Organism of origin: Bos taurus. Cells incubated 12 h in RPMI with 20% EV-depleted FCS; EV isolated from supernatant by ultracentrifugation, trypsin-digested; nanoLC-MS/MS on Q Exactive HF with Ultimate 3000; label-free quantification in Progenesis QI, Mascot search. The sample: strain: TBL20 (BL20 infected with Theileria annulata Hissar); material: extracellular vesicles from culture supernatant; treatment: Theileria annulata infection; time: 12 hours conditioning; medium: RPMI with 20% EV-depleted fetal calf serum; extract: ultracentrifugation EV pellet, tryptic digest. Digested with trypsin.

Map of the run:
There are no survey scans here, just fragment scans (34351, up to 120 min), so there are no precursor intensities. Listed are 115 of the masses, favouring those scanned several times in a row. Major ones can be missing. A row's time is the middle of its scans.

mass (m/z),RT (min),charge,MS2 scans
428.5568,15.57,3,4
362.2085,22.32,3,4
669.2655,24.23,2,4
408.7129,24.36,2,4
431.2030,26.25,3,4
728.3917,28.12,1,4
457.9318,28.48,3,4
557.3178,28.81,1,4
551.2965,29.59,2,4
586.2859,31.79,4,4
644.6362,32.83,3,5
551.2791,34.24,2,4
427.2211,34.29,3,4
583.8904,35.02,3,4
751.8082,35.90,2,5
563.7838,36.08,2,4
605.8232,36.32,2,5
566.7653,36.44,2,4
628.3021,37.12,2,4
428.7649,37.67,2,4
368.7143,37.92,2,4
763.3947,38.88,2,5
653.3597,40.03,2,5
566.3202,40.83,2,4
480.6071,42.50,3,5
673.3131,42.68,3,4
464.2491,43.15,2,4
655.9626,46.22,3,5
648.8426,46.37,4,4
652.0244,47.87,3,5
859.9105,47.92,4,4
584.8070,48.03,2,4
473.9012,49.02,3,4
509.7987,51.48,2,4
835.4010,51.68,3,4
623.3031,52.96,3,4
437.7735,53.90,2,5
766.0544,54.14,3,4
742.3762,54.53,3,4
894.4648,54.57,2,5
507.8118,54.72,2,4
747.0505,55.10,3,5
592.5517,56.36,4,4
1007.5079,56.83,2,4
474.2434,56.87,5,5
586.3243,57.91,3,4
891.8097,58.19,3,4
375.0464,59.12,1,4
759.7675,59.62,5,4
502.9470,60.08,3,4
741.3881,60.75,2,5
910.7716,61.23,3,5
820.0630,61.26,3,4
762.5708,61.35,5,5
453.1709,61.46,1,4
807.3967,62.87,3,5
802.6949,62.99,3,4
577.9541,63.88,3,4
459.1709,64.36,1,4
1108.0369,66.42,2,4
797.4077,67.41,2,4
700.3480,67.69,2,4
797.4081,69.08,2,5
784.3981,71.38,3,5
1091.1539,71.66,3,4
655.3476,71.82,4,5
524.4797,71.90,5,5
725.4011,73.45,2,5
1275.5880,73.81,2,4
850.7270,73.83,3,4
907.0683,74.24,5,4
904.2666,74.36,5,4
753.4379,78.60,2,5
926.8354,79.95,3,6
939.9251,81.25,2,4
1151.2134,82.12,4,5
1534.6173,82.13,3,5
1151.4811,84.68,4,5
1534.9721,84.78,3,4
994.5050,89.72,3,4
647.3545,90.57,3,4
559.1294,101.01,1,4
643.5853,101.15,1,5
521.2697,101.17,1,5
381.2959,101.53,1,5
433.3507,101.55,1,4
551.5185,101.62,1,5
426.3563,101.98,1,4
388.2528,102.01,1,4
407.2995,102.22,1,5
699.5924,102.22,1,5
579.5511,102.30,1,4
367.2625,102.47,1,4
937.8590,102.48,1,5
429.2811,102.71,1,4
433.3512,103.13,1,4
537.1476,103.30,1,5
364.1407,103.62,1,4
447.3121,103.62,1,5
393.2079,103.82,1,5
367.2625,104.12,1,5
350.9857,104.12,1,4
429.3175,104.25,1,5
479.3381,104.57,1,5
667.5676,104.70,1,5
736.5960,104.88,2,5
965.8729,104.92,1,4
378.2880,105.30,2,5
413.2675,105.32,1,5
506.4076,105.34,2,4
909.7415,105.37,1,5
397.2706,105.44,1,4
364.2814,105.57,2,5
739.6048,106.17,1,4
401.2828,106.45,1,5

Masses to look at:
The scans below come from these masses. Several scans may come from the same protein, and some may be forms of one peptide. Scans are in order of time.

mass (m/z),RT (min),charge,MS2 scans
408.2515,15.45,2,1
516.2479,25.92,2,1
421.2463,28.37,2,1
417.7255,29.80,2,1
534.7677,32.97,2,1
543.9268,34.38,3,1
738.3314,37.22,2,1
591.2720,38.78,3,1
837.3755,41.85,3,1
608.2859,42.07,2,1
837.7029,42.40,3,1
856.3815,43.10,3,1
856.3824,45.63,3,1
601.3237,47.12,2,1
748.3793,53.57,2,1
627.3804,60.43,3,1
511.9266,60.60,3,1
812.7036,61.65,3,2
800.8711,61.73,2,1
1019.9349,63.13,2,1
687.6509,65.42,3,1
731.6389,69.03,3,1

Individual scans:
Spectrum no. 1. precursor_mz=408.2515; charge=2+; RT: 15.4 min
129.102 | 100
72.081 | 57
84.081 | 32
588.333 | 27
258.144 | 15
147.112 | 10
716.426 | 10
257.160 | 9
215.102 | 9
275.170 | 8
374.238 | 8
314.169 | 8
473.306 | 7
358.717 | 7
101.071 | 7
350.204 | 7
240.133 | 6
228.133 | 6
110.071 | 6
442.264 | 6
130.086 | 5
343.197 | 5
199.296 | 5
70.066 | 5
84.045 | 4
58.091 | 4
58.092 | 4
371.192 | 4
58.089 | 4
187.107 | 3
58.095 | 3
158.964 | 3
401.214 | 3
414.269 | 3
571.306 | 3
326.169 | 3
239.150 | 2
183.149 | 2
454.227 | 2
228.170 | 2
Marked peaks:
  147.11 y1
  275.17 y2
  374.24 y3
  473.31 y4
  588.33 y5
  716.43 y6
  358.72 y6(2+)
  228.17 b2
  343.20 b3
  442.26 b4
  129.10 y1-H2O
  130.09 y1-NH3
  257.16 y2-H2O
  258.14 y2-NH3
  571.31 y5-NH3
  350.20 y6-NH3(2+)
  326.17 b3-NH3
  414.27 a4
  187.11 internal DV-CO
  215.10 internal DV
  228.13 internal VQ
  314.17 internal DVV
  72.08 immonium V
  84.05 immonium Q-NH3
  84.08 immonium K-NH3
  101.07 immonium Q
Candidate: VKDVVQK
Confidence in the match: confident, 99%
Runners-up: n/a
Source protein: Leukocyte antigen CD37 (CD37, Q2KHY8)

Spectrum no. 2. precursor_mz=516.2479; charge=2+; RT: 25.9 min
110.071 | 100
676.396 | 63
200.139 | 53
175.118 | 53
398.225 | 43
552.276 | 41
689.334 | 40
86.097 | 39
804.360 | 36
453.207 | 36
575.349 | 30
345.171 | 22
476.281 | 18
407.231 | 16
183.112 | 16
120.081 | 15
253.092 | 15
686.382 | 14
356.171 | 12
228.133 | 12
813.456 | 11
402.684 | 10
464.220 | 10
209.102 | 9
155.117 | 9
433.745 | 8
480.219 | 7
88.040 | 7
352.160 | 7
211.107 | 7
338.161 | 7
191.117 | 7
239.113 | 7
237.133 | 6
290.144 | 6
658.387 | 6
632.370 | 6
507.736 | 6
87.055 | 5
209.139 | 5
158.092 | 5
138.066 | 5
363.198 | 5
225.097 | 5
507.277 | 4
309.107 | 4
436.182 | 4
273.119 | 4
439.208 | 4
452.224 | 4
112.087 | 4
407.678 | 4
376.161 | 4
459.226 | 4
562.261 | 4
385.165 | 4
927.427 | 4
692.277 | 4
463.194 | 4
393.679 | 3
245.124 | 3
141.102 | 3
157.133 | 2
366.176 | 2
Marked peaks:
  175.12 y1
  290.14 y2
  453.21 y3
  552.28 y4
  689.33 y5
  345.17 y5(2+)
  804.36 y6
  402.68 y6(2+)
  459.23 y7(2+)
  228.13 b2
  480.22 b4
  158.09 y1-NH3
  273.12 y2-NH3
  436.18 y3-NH3
  393.68 y6-H2O(2+)
  211.11 b2-NH3
  463.19 b4-NH3
  562.26 b5-NH3
  87.06 a1
  200.14 a2
  452.22 a4
  507.74 prec-NH3(2+)
  209.14 internal HV-CO
  225.10 internal DH-CO
  237.13 internal HV
  253.09 internal DH
  352.16 internal DHV
  366.18 internal LDH
  86.10 immonium L/I
  88.04 immonium D
  110.07 immonium H
  112.09 immonium R-NH3
Candidate: NLDHVYDR
Confidence in the match: confident, 99%
Runners-up: n/a
Source protein: Leukocyte antigen CD37 (CD37, Q2KHY8)
Probably mixed in: FAHTVITSR (2+, m/z 516.28): b3 356.17, y3 363.20, y4 476.28, y5 575.35, y6 676.40, y7 813.46

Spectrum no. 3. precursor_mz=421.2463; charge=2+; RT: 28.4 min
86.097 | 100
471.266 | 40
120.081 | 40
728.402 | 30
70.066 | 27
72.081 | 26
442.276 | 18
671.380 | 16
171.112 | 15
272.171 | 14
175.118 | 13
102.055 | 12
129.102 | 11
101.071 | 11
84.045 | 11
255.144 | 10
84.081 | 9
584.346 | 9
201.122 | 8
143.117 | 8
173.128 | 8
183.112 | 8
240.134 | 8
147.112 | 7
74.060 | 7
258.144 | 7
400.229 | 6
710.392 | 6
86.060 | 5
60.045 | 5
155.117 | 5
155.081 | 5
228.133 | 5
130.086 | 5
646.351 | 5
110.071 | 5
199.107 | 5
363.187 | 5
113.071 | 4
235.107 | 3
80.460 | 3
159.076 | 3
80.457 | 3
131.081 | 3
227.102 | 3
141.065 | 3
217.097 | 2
Marked peaks:
  175.12 y1
  272.17 y2
  400.23 y3
  471.27 y4
  584.35 y5
  671.38 y6
  728.40 y7
  171.11 b2
  258.14 b3
  255.14 y2-NH3
  710.39 y7-H2O
  240.13 b3-H2O
  143.12 a2
  173.13 internal SL-CO
  183.11 internal SL-H2O
  201.12 internal SL
  60.05 immonium S
  70.07 immonium P
  84.05 immonium Q-NH3
  86.10 immonium L/I
  101.07 immonium Q
Candidate: LGSLAQPR
Confidence in the match: confident, 99%
Runners-up: n/a
Source protein: Leukocyte antigen CD37 (CD37, Q2KHY8)

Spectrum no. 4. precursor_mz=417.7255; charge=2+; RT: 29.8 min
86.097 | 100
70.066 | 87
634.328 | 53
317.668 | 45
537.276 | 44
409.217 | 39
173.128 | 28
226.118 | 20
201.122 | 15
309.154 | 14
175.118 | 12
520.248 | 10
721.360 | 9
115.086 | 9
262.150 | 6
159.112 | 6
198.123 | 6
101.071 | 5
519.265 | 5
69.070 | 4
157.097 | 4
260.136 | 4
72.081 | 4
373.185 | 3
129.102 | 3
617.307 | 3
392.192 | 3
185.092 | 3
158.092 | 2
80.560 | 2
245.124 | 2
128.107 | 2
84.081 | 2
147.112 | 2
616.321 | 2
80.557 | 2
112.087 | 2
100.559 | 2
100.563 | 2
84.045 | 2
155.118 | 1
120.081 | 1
Marked peaks:
  175.12 y1
  262.15 y2
  409.22 y3
  537.28 y4
  634.33 y5
  317.67 y5(2+)
  721.36 y6
  201.12 b2
  158.09 y1-NH3
  245.12 y2-NH3
  392.19 y3-NH3
  519.27 y4-H2O
  520.25 y4-NH3
  260.14 y4-H2O(2+)
  616.32 y5-H2O
  617.31 y5-NH3
  309.15 y5-NH3(2+)
  173.13 a2
  157.10 internal SP-CO
  185.09 internal SP
  198.12 internal PQ-CO
  226.12 internal PQ
  373.19 internal PQF
  70.07 immonium P
  84.05 immonium Q-NH3
  86.10 immonium L/I
  101.07 immonium Q
  112.09 immonium R-NH3
  120.08 immonium F
Candidate: ISPQFSR
Confidence in the match: confident, 99%
Runners-up: n/a
Source protein: Leukocyte antigen CD37 (CD37, Q2KHY8)

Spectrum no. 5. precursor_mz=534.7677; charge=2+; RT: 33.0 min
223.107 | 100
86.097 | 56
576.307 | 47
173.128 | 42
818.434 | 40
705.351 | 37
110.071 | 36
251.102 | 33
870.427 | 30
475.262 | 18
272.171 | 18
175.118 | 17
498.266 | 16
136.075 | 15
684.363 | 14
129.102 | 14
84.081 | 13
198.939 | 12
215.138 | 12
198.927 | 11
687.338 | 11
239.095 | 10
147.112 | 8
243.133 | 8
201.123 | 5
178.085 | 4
Marked peaks:
  175.12 y1
  475.26 y5
  576.31 y6
  705.35 y7
  818.43 y8
  251.10 b2
  687.34 y7-H2O
  223.11 a2
  215.14 internal LE-CO
  243.13 internal LE
  86.10 immonium L/I
  136.08 immonium Y
Candidate: SYLETGGVSR
Confidence in the match: confident, 99%
Runners-up: n/a
Source protein: Formin like 1 (FMNL1, F1MGX4)

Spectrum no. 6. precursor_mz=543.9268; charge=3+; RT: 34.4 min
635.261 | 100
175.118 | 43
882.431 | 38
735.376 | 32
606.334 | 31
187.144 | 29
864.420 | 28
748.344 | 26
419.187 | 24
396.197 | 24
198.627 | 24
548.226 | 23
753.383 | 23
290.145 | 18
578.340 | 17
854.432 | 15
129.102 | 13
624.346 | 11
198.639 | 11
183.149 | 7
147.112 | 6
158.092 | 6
Marked peaks:
  175.12 y1
  290.15 y2
  419.19 y3
  548.23 y4
  635.26 y5
  748.34 y6
  624.35 b5
  753.38 b6
  882.43 b7
  158.09 y1-NH3
  396.20 b3-H2O
  606.33 b5-H2O
  735.38 b6-H2O
  864.42 b7-H2O
  854.43 a7
Candidate: EQRPIEELSEEDR
Confidence in the match: confident, 99%
Runners-up: n/a
Source protein: Formin like 1 (FMNL1, F1MGX4)

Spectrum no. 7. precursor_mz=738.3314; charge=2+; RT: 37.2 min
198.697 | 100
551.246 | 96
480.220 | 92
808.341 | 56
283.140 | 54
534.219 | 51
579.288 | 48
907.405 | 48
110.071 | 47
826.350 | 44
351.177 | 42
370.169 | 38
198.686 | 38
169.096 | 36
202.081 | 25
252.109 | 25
Marked peaks:
  551.25 y5
  252.11 b2
  351.18 b3
  480.22 b4
  579.29 b5
  826.35 b7
  534.22 y5-NH3
  808.34 b7-H2O
  907.41 b8-H2O
  169.10 internal PA
  202.08 internal NS
  283.14 internal PAN
  370.17 internal PANS
  110.07 immonium H
Candidate: HNVEVC[Carbamidomethyl]SVPANSY
Confidence in the match: confident, 99%
Runners-up: n/a
Source protein: Leukocyte antigen CD37 (CD37, Q2KHY8)

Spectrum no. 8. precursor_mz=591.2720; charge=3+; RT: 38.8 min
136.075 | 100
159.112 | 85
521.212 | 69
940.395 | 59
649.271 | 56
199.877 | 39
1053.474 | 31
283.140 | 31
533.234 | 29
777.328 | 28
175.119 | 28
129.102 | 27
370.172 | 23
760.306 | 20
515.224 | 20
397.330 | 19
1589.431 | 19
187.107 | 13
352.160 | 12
Marked peaks:
  175.12 y1
  521.21 y4
  649.27 y5
  777.33 y6
  940.40 y7
  1053.47 y8
  187.11 b2
  760.31 y6-NH3
  159.11 a2
  283.14 internal PAN
  370.17 internal PANS
  533.23 internal PANSY
  136.08 immonium Y
Candidate: SVPANSYIYQQGC[Carbamidomethyl]ER
Confidence in the match: confident, 99%
Runners-up: n/a
Source protein: Leukocyte antigen CD37 (CD37, Q2KHY8)

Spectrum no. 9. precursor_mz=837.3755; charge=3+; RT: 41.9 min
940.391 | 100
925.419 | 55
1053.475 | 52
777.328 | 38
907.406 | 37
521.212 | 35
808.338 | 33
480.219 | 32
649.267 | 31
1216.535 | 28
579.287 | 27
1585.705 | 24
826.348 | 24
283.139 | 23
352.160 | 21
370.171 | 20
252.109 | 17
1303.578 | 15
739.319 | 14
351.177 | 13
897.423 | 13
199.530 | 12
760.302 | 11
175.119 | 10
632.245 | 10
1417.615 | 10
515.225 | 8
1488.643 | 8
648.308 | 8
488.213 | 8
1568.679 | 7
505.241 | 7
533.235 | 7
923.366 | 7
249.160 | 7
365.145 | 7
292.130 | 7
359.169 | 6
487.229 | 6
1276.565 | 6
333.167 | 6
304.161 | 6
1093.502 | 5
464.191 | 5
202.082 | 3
Compared with scan 8, the neutral mass is about 738.31 Da heavier. Shared peaks include that scan's y1, y4, y5, y6, y7 and y8. Shifted by that mass: that scan's b2 to 925.42 (b8 here).
Marked peaks:
  175.12 y1
  304.16 y2
  464.19 y3
  521.21 y4
  649.27 y5
  777.33 y6
  940.39 y7
  1053.48 y8
  1216.54 y9
  1303.58 y10
  1417.62 y11
  1488.64 y12
  1585.71 y13
  252.11 b2
  351.18 b3
  480.22 b4
  579.29 b5
  739.32 b6
  826.35 b7
  925.42 b8
  1093.50 b10
  632.25 y5-NH3
  760.30 y6-NH3
  923.37 y7-NH3
  1568.68 y13-NH3
  333.17 b3-H2O
  808.34 b7-H2O
  907.41 b8-H2O
  1276.57 b12-H2O
  897.42 a8
  202.08 internal NS
  283.14 internal PAN
  292.13 internal YQ
  365.15 internal NSY
  370.17 internal PANS
  488.21 internal VEVC[Carbamidomethyl]
  533.24 internal PANSY
Candidate: HNVEVC[Carbamidomethyl]SVPANSYIYQQGC[Carbamidomethyl]ER
Confidence in the match: confident, 99%
Runners-up: n/a
Source protein: Leukocyte antigen CD37 (CD37, Q2KHY8)

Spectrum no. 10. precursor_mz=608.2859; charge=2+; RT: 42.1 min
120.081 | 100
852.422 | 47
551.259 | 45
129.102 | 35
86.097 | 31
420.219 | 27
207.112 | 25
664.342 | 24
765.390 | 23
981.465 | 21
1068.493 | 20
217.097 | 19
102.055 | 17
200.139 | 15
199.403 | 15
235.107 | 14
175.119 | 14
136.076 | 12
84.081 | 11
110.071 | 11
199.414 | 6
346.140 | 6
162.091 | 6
Marked peaks:
  175.12 y1
  420.22 y4
  551.26 y5
  664.34 y6
  765.39 y7
  852.42 y8
  981.47 y9
  1068.49 y10
  235.11 b2
  217.10 b2-H2O
  346.14 b3-H2O
  207.11 a2
  86.10 immonium L/I
  102.06 immonium E
  120.08 immonium F
Candidate: FSESTLMGTSR
Confidence in the match: confident, 99%
Runners-up: n/a
Source protein: Formin like 1 (FMNL1, F1MGX4)

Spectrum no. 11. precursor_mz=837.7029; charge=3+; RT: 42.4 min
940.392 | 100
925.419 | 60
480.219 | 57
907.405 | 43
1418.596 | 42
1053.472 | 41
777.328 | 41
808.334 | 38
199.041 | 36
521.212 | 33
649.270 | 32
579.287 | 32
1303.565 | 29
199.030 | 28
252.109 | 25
Relative to scan 9, this peptide measures about 0.98 Da heavier. Recurring here: scan 9's b5, b8, y4, y5, y6, y7, y8 and y10. Shifted by that mass: that scan's y11 to 1418.60.
Marked peaks:
  521.21 y4
  649.27 y5
  777.33 y6
  940.39 y7
  1053.47 y8
  1303.57 y10
  1418.60 y11
  252.11 b2
  480.22 b4
  579.29 b5
  925.42 b8
  808.33 b7-H2O
  907.41 b8-H2O
Candidate: HNVEVC[Carbamidomethyl]SVPAN[Deamidated]SYIYQQGC[Carbamidomethyl]ER
Confidence in the match: probable, 90%
Runners-up: n/a
Source protein: Leukocyte antigen CD37 (CD37, Q2KHY8)

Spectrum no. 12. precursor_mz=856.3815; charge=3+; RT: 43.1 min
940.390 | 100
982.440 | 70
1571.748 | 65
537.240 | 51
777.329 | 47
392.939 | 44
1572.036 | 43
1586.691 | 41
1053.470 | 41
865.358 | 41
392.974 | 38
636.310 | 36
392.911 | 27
Marked peaks:
  777.33 y6
  940.39 y7
  1053.47 y8
  537.24 b4
  636.31 b5
  982.44 b8
  865.36 b7-H2O
Candidate: [Carbamidomethyl]-HNVEVC[Carbamidomethyl]SVPANSYIYQQGC[Carbamidomethyl]ER
Confidence in the match: unlikely, 35%
Runners-up: n/a
Source protein: Leukocyte antigen CD37 (CD37, Q2KHY8), if the peptide is right

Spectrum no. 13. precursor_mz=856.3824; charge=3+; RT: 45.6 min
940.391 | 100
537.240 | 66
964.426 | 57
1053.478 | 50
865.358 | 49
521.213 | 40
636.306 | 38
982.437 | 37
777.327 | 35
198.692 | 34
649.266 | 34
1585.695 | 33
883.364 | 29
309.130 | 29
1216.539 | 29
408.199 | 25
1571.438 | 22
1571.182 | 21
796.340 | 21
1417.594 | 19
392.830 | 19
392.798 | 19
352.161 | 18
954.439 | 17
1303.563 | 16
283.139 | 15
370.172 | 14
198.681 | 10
Relative to scan 9, the neutral mass is about 57.02 Da heavier. Recurring here: scan 9's y5, y6, y7, y8, y9, y10, y11 and y13. Moved by the same mass: that scan's b2 to 309.13, b3 to 408.20, b4 to 537.24, b5 to 636.31, b6 to 796.34.
Marked peaks:
  521.21 y4
  649.27 y5
  777.33 y6
  940.39 y7
  1053.48 y8
  1216.54 y9
  1303.56 y10
  1417.59 y11
  1585.70 y13
  309.13 b2
  408.20 b3
  537.24 b4
  636.31 b5
  796.34 b6
  883.36 b7
  982.44 b8
  865.36 b7-H2O
  964.43 b8-H2O
  954.44 a8
  283.14 internal PAN
  370.17 internal PANS
Candidate: [Carbamidomethyl]-HNVEVC[Carbamidomethyl]SVPANSYIYQQGC[Carbamidomethyl]ER
Confidence in the match: likely, 70%
Runners-up: n/a
Source protein: Leukocyte antigen CD37 (CD37, Q2KHY8), if the peptide is right

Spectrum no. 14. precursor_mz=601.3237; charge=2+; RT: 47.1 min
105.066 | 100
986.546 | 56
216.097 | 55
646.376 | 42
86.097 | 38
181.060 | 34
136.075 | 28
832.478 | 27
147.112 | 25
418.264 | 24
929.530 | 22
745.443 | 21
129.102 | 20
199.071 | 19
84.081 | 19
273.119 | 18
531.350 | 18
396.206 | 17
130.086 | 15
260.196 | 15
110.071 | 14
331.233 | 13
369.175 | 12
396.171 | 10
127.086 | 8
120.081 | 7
Marked peaks:
  147.11 y1
  260.20 y2
  331.23 y3
  418.26 y4
  531.35 y5
  646.38 y6
  745.44 y7
  832.48 y8
  929.53 y9
  986.55 y10
  216.10 b2
  273.12 b3
  129.10 y1-H2O
  130.09 y1-NH3
  199.07 b2-NH3
  84.08 immonium K-NH3
  86.10 immonium L/I
Candidate: SQGPSVDLSALK
Confidence in the match: confident, 99%
Runners-up: n/a
Source protein: Formin like 1 (FMNL1, F1MGX4)

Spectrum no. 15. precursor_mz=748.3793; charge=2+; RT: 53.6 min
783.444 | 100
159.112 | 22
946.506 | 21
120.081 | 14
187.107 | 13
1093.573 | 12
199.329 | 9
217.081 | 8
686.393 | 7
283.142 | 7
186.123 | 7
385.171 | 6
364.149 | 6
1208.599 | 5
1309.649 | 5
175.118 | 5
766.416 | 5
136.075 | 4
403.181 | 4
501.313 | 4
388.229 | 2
Marked peaks:
  175.12 y1
  946.51 y7
  1093.57 y8
  1208.60 y9
  1309.65 y10
  187.11 b2
  403.18 b4
  385.17 b4-H2O
  159.11 a2
  217.08 internal TD
  364.15 internal TDF
  120.08 immonium F
Candidate: SVTDFEWLKQSR
Confidence in the match: probable, 90%
Runners-up: n/a
Source protein: Dynein axonemal heavy chain 8 (DNAH8, E1B9R5)

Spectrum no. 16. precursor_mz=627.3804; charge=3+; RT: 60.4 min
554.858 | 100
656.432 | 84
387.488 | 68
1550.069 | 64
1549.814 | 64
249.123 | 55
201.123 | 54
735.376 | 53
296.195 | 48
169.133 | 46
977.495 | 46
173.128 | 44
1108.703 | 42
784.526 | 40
Marked peaks:
  656.43 y6
  784.53 y7
  1108.70 y10
  554.86 y10(2+)
  201.12 b2
  296.20 b3-H2O
  173.13 a2
Candidate: ISLMVLDPVQKPVITVK
Confidence in the match: probable, 90%
Runners-up: n/a
Source protein: CD48 molecule (CD48, Q2KHZ6)

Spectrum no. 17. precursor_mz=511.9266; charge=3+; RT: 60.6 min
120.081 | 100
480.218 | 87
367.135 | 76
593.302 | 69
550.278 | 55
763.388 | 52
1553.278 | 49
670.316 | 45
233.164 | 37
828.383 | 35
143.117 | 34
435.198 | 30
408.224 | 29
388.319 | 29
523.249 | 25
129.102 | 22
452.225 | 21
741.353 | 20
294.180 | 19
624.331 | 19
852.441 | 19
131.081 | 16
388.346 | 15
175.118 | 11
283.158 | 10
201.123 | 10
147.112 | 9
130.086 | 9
Marked peaks:
  147.11 y1
  294.18 y2
  408.22 y3
  523.25 y4
  670.32 y5
  741.35 y6
  828.38 y7
  367.14 b4
  480.22 b5
  593.30 b6
  129.10 y1-H2O
  130.09 y1-NH3
  452.23 a5
  201.12 internal LS
  120.08 immonium F
Candidate: GGHDIILSAFDNFK
Confidence in the match: confident, 99%
Runners-up: n/a
Source protein: Formin like 1 (FMNL1, F1MGX4)

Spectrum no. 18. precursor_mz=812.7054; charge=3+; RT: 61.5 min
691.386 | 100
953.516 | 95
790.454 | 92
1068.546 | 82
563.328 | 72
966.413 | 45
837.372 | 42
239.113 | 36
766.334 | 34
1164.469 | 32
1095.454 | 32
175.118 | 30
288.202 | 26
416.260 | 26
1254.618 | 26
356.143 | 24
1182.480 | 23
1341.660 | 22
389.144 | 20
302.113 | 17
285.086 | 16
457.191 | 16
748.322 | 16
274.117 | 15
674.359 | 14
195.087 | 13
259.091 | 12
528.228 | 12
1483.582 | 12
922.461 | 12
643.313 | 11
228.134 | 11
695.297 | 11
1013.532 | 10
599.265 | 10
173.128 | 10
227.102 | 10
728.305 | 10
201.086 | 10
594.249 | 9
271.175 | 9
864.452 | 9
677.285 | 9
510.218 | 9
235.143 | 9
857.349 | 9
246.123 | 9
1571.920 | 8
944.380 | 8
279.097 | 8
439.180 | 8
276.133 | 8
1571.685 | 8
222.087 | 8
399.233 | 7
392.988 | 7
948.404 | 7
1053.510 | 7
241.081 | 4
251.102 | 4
Marked peaks:
  175.12 y1
  288.20 y2
  416.26 y3
  563.33 y4
  691.39 y5
  790.45 y6
  953.52 y7
  1068.55 y8
  1254.62 y9
  1341.66 y10
  239.11 b2
  594.25 b5
  695.30 b6
  766.33 b7
  837.37 b8
  966.41 b9
  1095.45 b10
  1182.48 b11
  1483.58 b13
  271.18 y2-NH3
  399.23 y3-NH3
  674.36 y5-NH3
  677.29 b6-H2O
  748.32 b7-H2O
  948.40 b9-H2O
  1164.47 b11-H2O
  201.09 internal AE
  227.10 internal PE
  228.13 internal VQ
  241.08 internal EE-H2O
  246.12 internal SW-CO
  251.10 internal DY-CO
  259.09 internal EE
  274.12 internal SW
  276.13 internal QF
  279.10 internal DY
  302.11 internal WD
  356.14 internal PEE
  389.14 internal SWD
  457.19 internal PEET
  528.23 internal PEETA
  599.27 internal PEETAA
Candidate: THPEETAAEESWDYVQFQLR
Confidence in the match: confident, 99%
Runners-up: n/a
Source protein: Leukocyte antigen CD37 (CD37, Q2KHY8)

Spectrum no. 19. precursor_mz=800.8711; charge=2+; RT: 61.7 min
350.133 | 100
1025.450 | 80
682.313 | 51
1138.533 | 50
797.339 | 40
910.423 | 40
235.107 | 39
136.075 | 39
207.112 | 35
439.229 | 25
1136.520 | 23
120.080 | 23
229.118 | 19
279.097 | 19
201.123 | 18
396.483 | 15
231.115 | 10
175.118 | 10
Marked peaks:
  175.12 y1
  439.23 y3
  682.31 y5
  797.34 y6
  910.42 y7
  1025.45 y8
  1138.53 y9
  235.11 b2
  350.13 b3
  207.11 a2
  201.12 internal DL-CO
  229.12 internal DL
  279.10 internal YD
  136.08 immonium Y
Candidate: AYDLLDIDQDTYR
Confidence in the match: probable, 90%
Runners-up: n/a
Source protein: Syntaxin-binding protein 1 (STXBP2, F1MHC2)

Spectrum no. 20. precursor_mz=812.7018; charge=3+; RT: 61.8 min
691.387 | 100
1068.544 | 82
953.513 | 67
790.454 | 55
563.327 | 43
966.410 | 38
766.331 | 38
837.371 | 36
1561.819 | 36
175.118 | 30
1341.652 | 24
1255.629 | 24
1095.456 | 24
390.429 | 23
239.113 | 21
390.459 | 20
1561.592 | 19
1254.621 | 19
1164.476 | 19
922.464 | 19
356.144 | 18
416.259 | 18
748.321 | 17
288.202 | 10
Same precursor as scan 18 and at about the same time. Recurring here: that scan's y3, y4, y5, y6, y7, y8, y9 and y10.
Marked peaks:
  175.12 y1
  288.20 y2
  416.26 y3
  563.33 y4
  691.39 y5
  790.45 y6
  953.51 y7
  1068.54 y8
  1254.62 y9
  1341.65 y10
  239.11 b2
  766.33 b7
  837.37 b8
  966.41 b9
  1095.46 b10
  748.32 b7-H2O
  1164.48 b11-H2O
  356.14 internal PEE
  1255.63 y9+i
Candidate: THPEETAAEESWDYVQFQLR
Confidence in the match: confident, 99%
Runners-up: n/a
Source protein: Leukocyte antigen CD37 (CD37, Q2KHY8)

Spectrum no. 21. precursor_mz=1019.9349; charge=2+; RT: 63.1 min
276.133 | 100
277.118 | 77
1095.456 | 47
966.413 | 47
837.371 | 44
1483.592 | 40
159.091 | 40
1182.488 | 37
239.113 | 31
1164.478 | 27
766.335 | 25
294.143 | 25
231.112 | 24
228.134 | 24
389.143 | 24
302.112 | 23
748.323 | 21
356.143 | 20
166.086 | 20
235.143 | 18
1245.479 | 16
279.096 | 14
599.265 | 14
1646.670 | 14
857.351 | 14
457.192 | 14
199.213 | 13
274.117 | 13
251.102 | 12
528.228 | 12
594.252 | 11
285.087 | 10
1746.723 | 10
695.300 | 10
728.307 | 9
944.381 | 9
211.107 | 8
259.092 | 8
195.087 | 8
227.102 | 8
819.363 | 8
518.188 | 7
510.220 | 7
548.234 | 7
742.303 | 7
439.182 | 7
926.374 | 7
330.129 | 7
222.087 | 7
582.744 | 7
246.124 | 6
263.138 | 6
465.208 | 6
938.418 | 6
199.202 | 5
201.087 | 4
Against scan 20, the neutral mass is about 397.23 Da lighter. Shared peaks include scan 20's b2, b7, b8, b9 and b10.
Marked peaks:
  166.09 y1
  294.14 y2
  239.11 b2
  465.21 b4
  594.25 b5
  695.30 b6
  766.34 b7
  837.37 b8
  966.41 b9
  1095.46 b10
  548.23 b10(2+)
  1182.49 b11
  1483.59 b13
  742.30 b13(2+)
  1646.67 b14
  276.13 y2-H2O
  277.12 y2-NH3
  748.32 b7-H2O
  819.36 b8-H2O
  1164.48 b11-H2O
  582.74 b11-H2O(2+)
  938.42 a9
  201.09 internal AE
  227.10 internal PE
  228.13 internal VQ
  235.14 internal YV-CO
  246.12 internal SW-CO
  251.10 internal DY-CO
  259.09 internal EE
  263.14 internal YV
  274.12 internal SW
  279.10 internal DY
  302.11 internal WD
  330.13 internal AEE
  356.14 internal PEE
  389.14 internal SWD
  457.19 internal PEET
  518.19 internal ESWD
  528.23 internal PEETA
  599.27 internal PEETAA
  159.09 immonium W
Candidate: THPEETAAEESWDYVQF
Confidence in the match: confident, 99%
Runners-up: n/a
Source protein: Leukocyte antigen CD37 (CD37, Q2KHY8)

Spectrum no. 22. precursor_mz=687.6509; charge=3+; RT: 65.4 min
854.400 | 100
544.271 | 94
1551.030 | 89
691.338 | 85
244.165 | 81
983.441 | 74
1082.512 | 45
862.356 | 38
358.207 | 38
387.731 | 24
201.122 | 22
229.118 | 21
Marked peaks:
  244.17 y2
  358.21 y3
  544.27 y5
  691.34 y6
  854.40 y7
  983.44 y8
  1082.51 y9
  862.36 b8-H2O
  201.12 internal VE-CO
  229.12 internal VE
Candidate: TAQEAYESVVEYFGENPK
Confidence in the match: probable, 90%
Runners-up: n/a
Source protein: Formin like 1 (FMNL1, F1MGX4)

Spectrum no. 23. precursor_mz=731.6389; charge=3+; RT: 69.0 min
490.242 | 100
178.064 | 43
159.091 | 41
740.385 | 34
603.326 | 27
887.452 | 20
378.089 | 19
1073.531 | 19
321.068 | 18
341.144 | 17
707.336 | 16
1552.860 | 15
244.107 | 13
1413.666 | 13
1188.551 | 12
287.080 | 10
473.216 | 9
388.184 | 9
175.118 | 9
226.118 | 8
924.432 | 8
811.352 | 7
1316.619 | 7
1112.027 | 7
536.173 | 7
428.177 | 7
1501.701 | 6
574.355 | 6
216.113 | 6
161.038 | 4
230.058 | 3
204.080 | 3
Marked peaks:
  175.12 y1
  490.24 y4
  603.33 y5
  740.39 y6
  887.45 y7
  1073.53 y8
  1188.55 y9
  1316.62 y10
  1413.67 y11
  707.34 y11(2+)
  321.07 b2
  378.09 b3
  473.22 y4-NH3
  216.11 internal GW-CO
  226.12 internal PQ
  244.11 internal GW
  341.14 internal PQD
  428.18 internal SPQD
  811.35 internal PQDWFH
  159.09 immonium W
Candidate: C[Carbamidomethyl]C[Carbamidomethyl]GWESPQDWFHIPSMR
Confidence in the match: confident, 99%
Runners-up: n/a
Source protein: Leukocyte antigen CD37 (CD37, Q2KHY8)

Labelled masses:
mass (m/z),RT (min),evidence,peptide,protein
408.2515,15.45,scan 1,VKDVVQK,CD37
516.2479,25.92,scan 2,NLDHVYDR,CD37
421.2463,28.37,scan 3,LGSLAQPR,CD37
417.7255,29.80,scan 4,ISPQFSR,CD37
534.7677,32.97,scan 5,SYLETGGVSR,FMNL1
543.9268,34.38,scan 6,EQRPIEELSEEDR,FMNL1
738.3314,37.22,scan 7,HNVEVC[Carbamidomethyl]SVPANSY,CD37
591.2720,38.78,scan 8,SVPANSYIYQQGC[Carbamidomethyl]ER,CD37
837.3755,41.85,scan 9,HNVEVC[Carbamidomethyl]SVPANSYIYQQGC[Carbamidomethyl]ER,CD37
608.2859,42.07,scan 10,FSESTLMGTSR,FMNL1
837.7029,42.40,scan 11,HNVEVC[Carbamidomethyl]SVPAN[Deamidated]SYIYQQGC[Carbamidomethyl]ER,CD37
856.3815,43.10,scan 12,[Carbamidomethyl]-HNVEVC[Carbamidomethyl]SVPANSYIYQQGC[Carbamidomethyl]ER (only a guess),"CD37, if the peptide is right"
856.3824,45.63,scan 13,[Carbamidomethyl]-HNVEVC[Carbamidomethyl]SVPANSYIYQQGC[Carbamidomethyl]ER (uncertain),"CD37, if the peptide is right"
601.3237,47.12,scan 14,SQGPSVDLSALK,FMNL1
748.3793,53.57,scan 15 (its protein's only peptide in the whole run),SVTDFEWLKQSR,DNAH8 (rests on one peptide)
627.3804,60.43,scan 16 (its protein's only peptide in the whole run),ISLMVLDPVQKPVITVK,CD48 (rests on one peptide)
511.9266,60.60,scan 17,GGHDIILSAFDNFK,FMNL1
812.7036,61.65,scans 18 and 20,THPEETAAEESWDYVQFQLR,CD37
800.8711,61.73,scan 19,AYDLLDIDQDTYR,STXBP2
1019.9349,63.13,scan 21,THPEETAAEESWDYVQF,CD37
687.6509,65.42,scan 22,TAQEAYESVVEYFGENPK,FMNL1
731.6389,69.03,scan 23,C[Carbamidomethyl]C[Carbamidomethyl]GWESPQDWFHIPSMR,CD37

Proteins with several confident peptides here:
- Scans 1, 2, 3, 4, 7, 8, 9, 11, 18, 20, 21 and 23: 10 peptides of Leukocyte antigen CD37 (CD37, Q2KHY8). These scans cover residues 119-125, 132-168, 196-231 and 268-275 of its 280 residues. Scans 12 and 13 may belong here too.
- Scans 5, 6, 10, 14, 17 and 22: 6 peptides of Formin like 1 (FMNL1, F1MGX4). These scans cover residues 89-98, 287-300, 450-460, 705-716, 791-803 and 982-999 of its 1124 residues.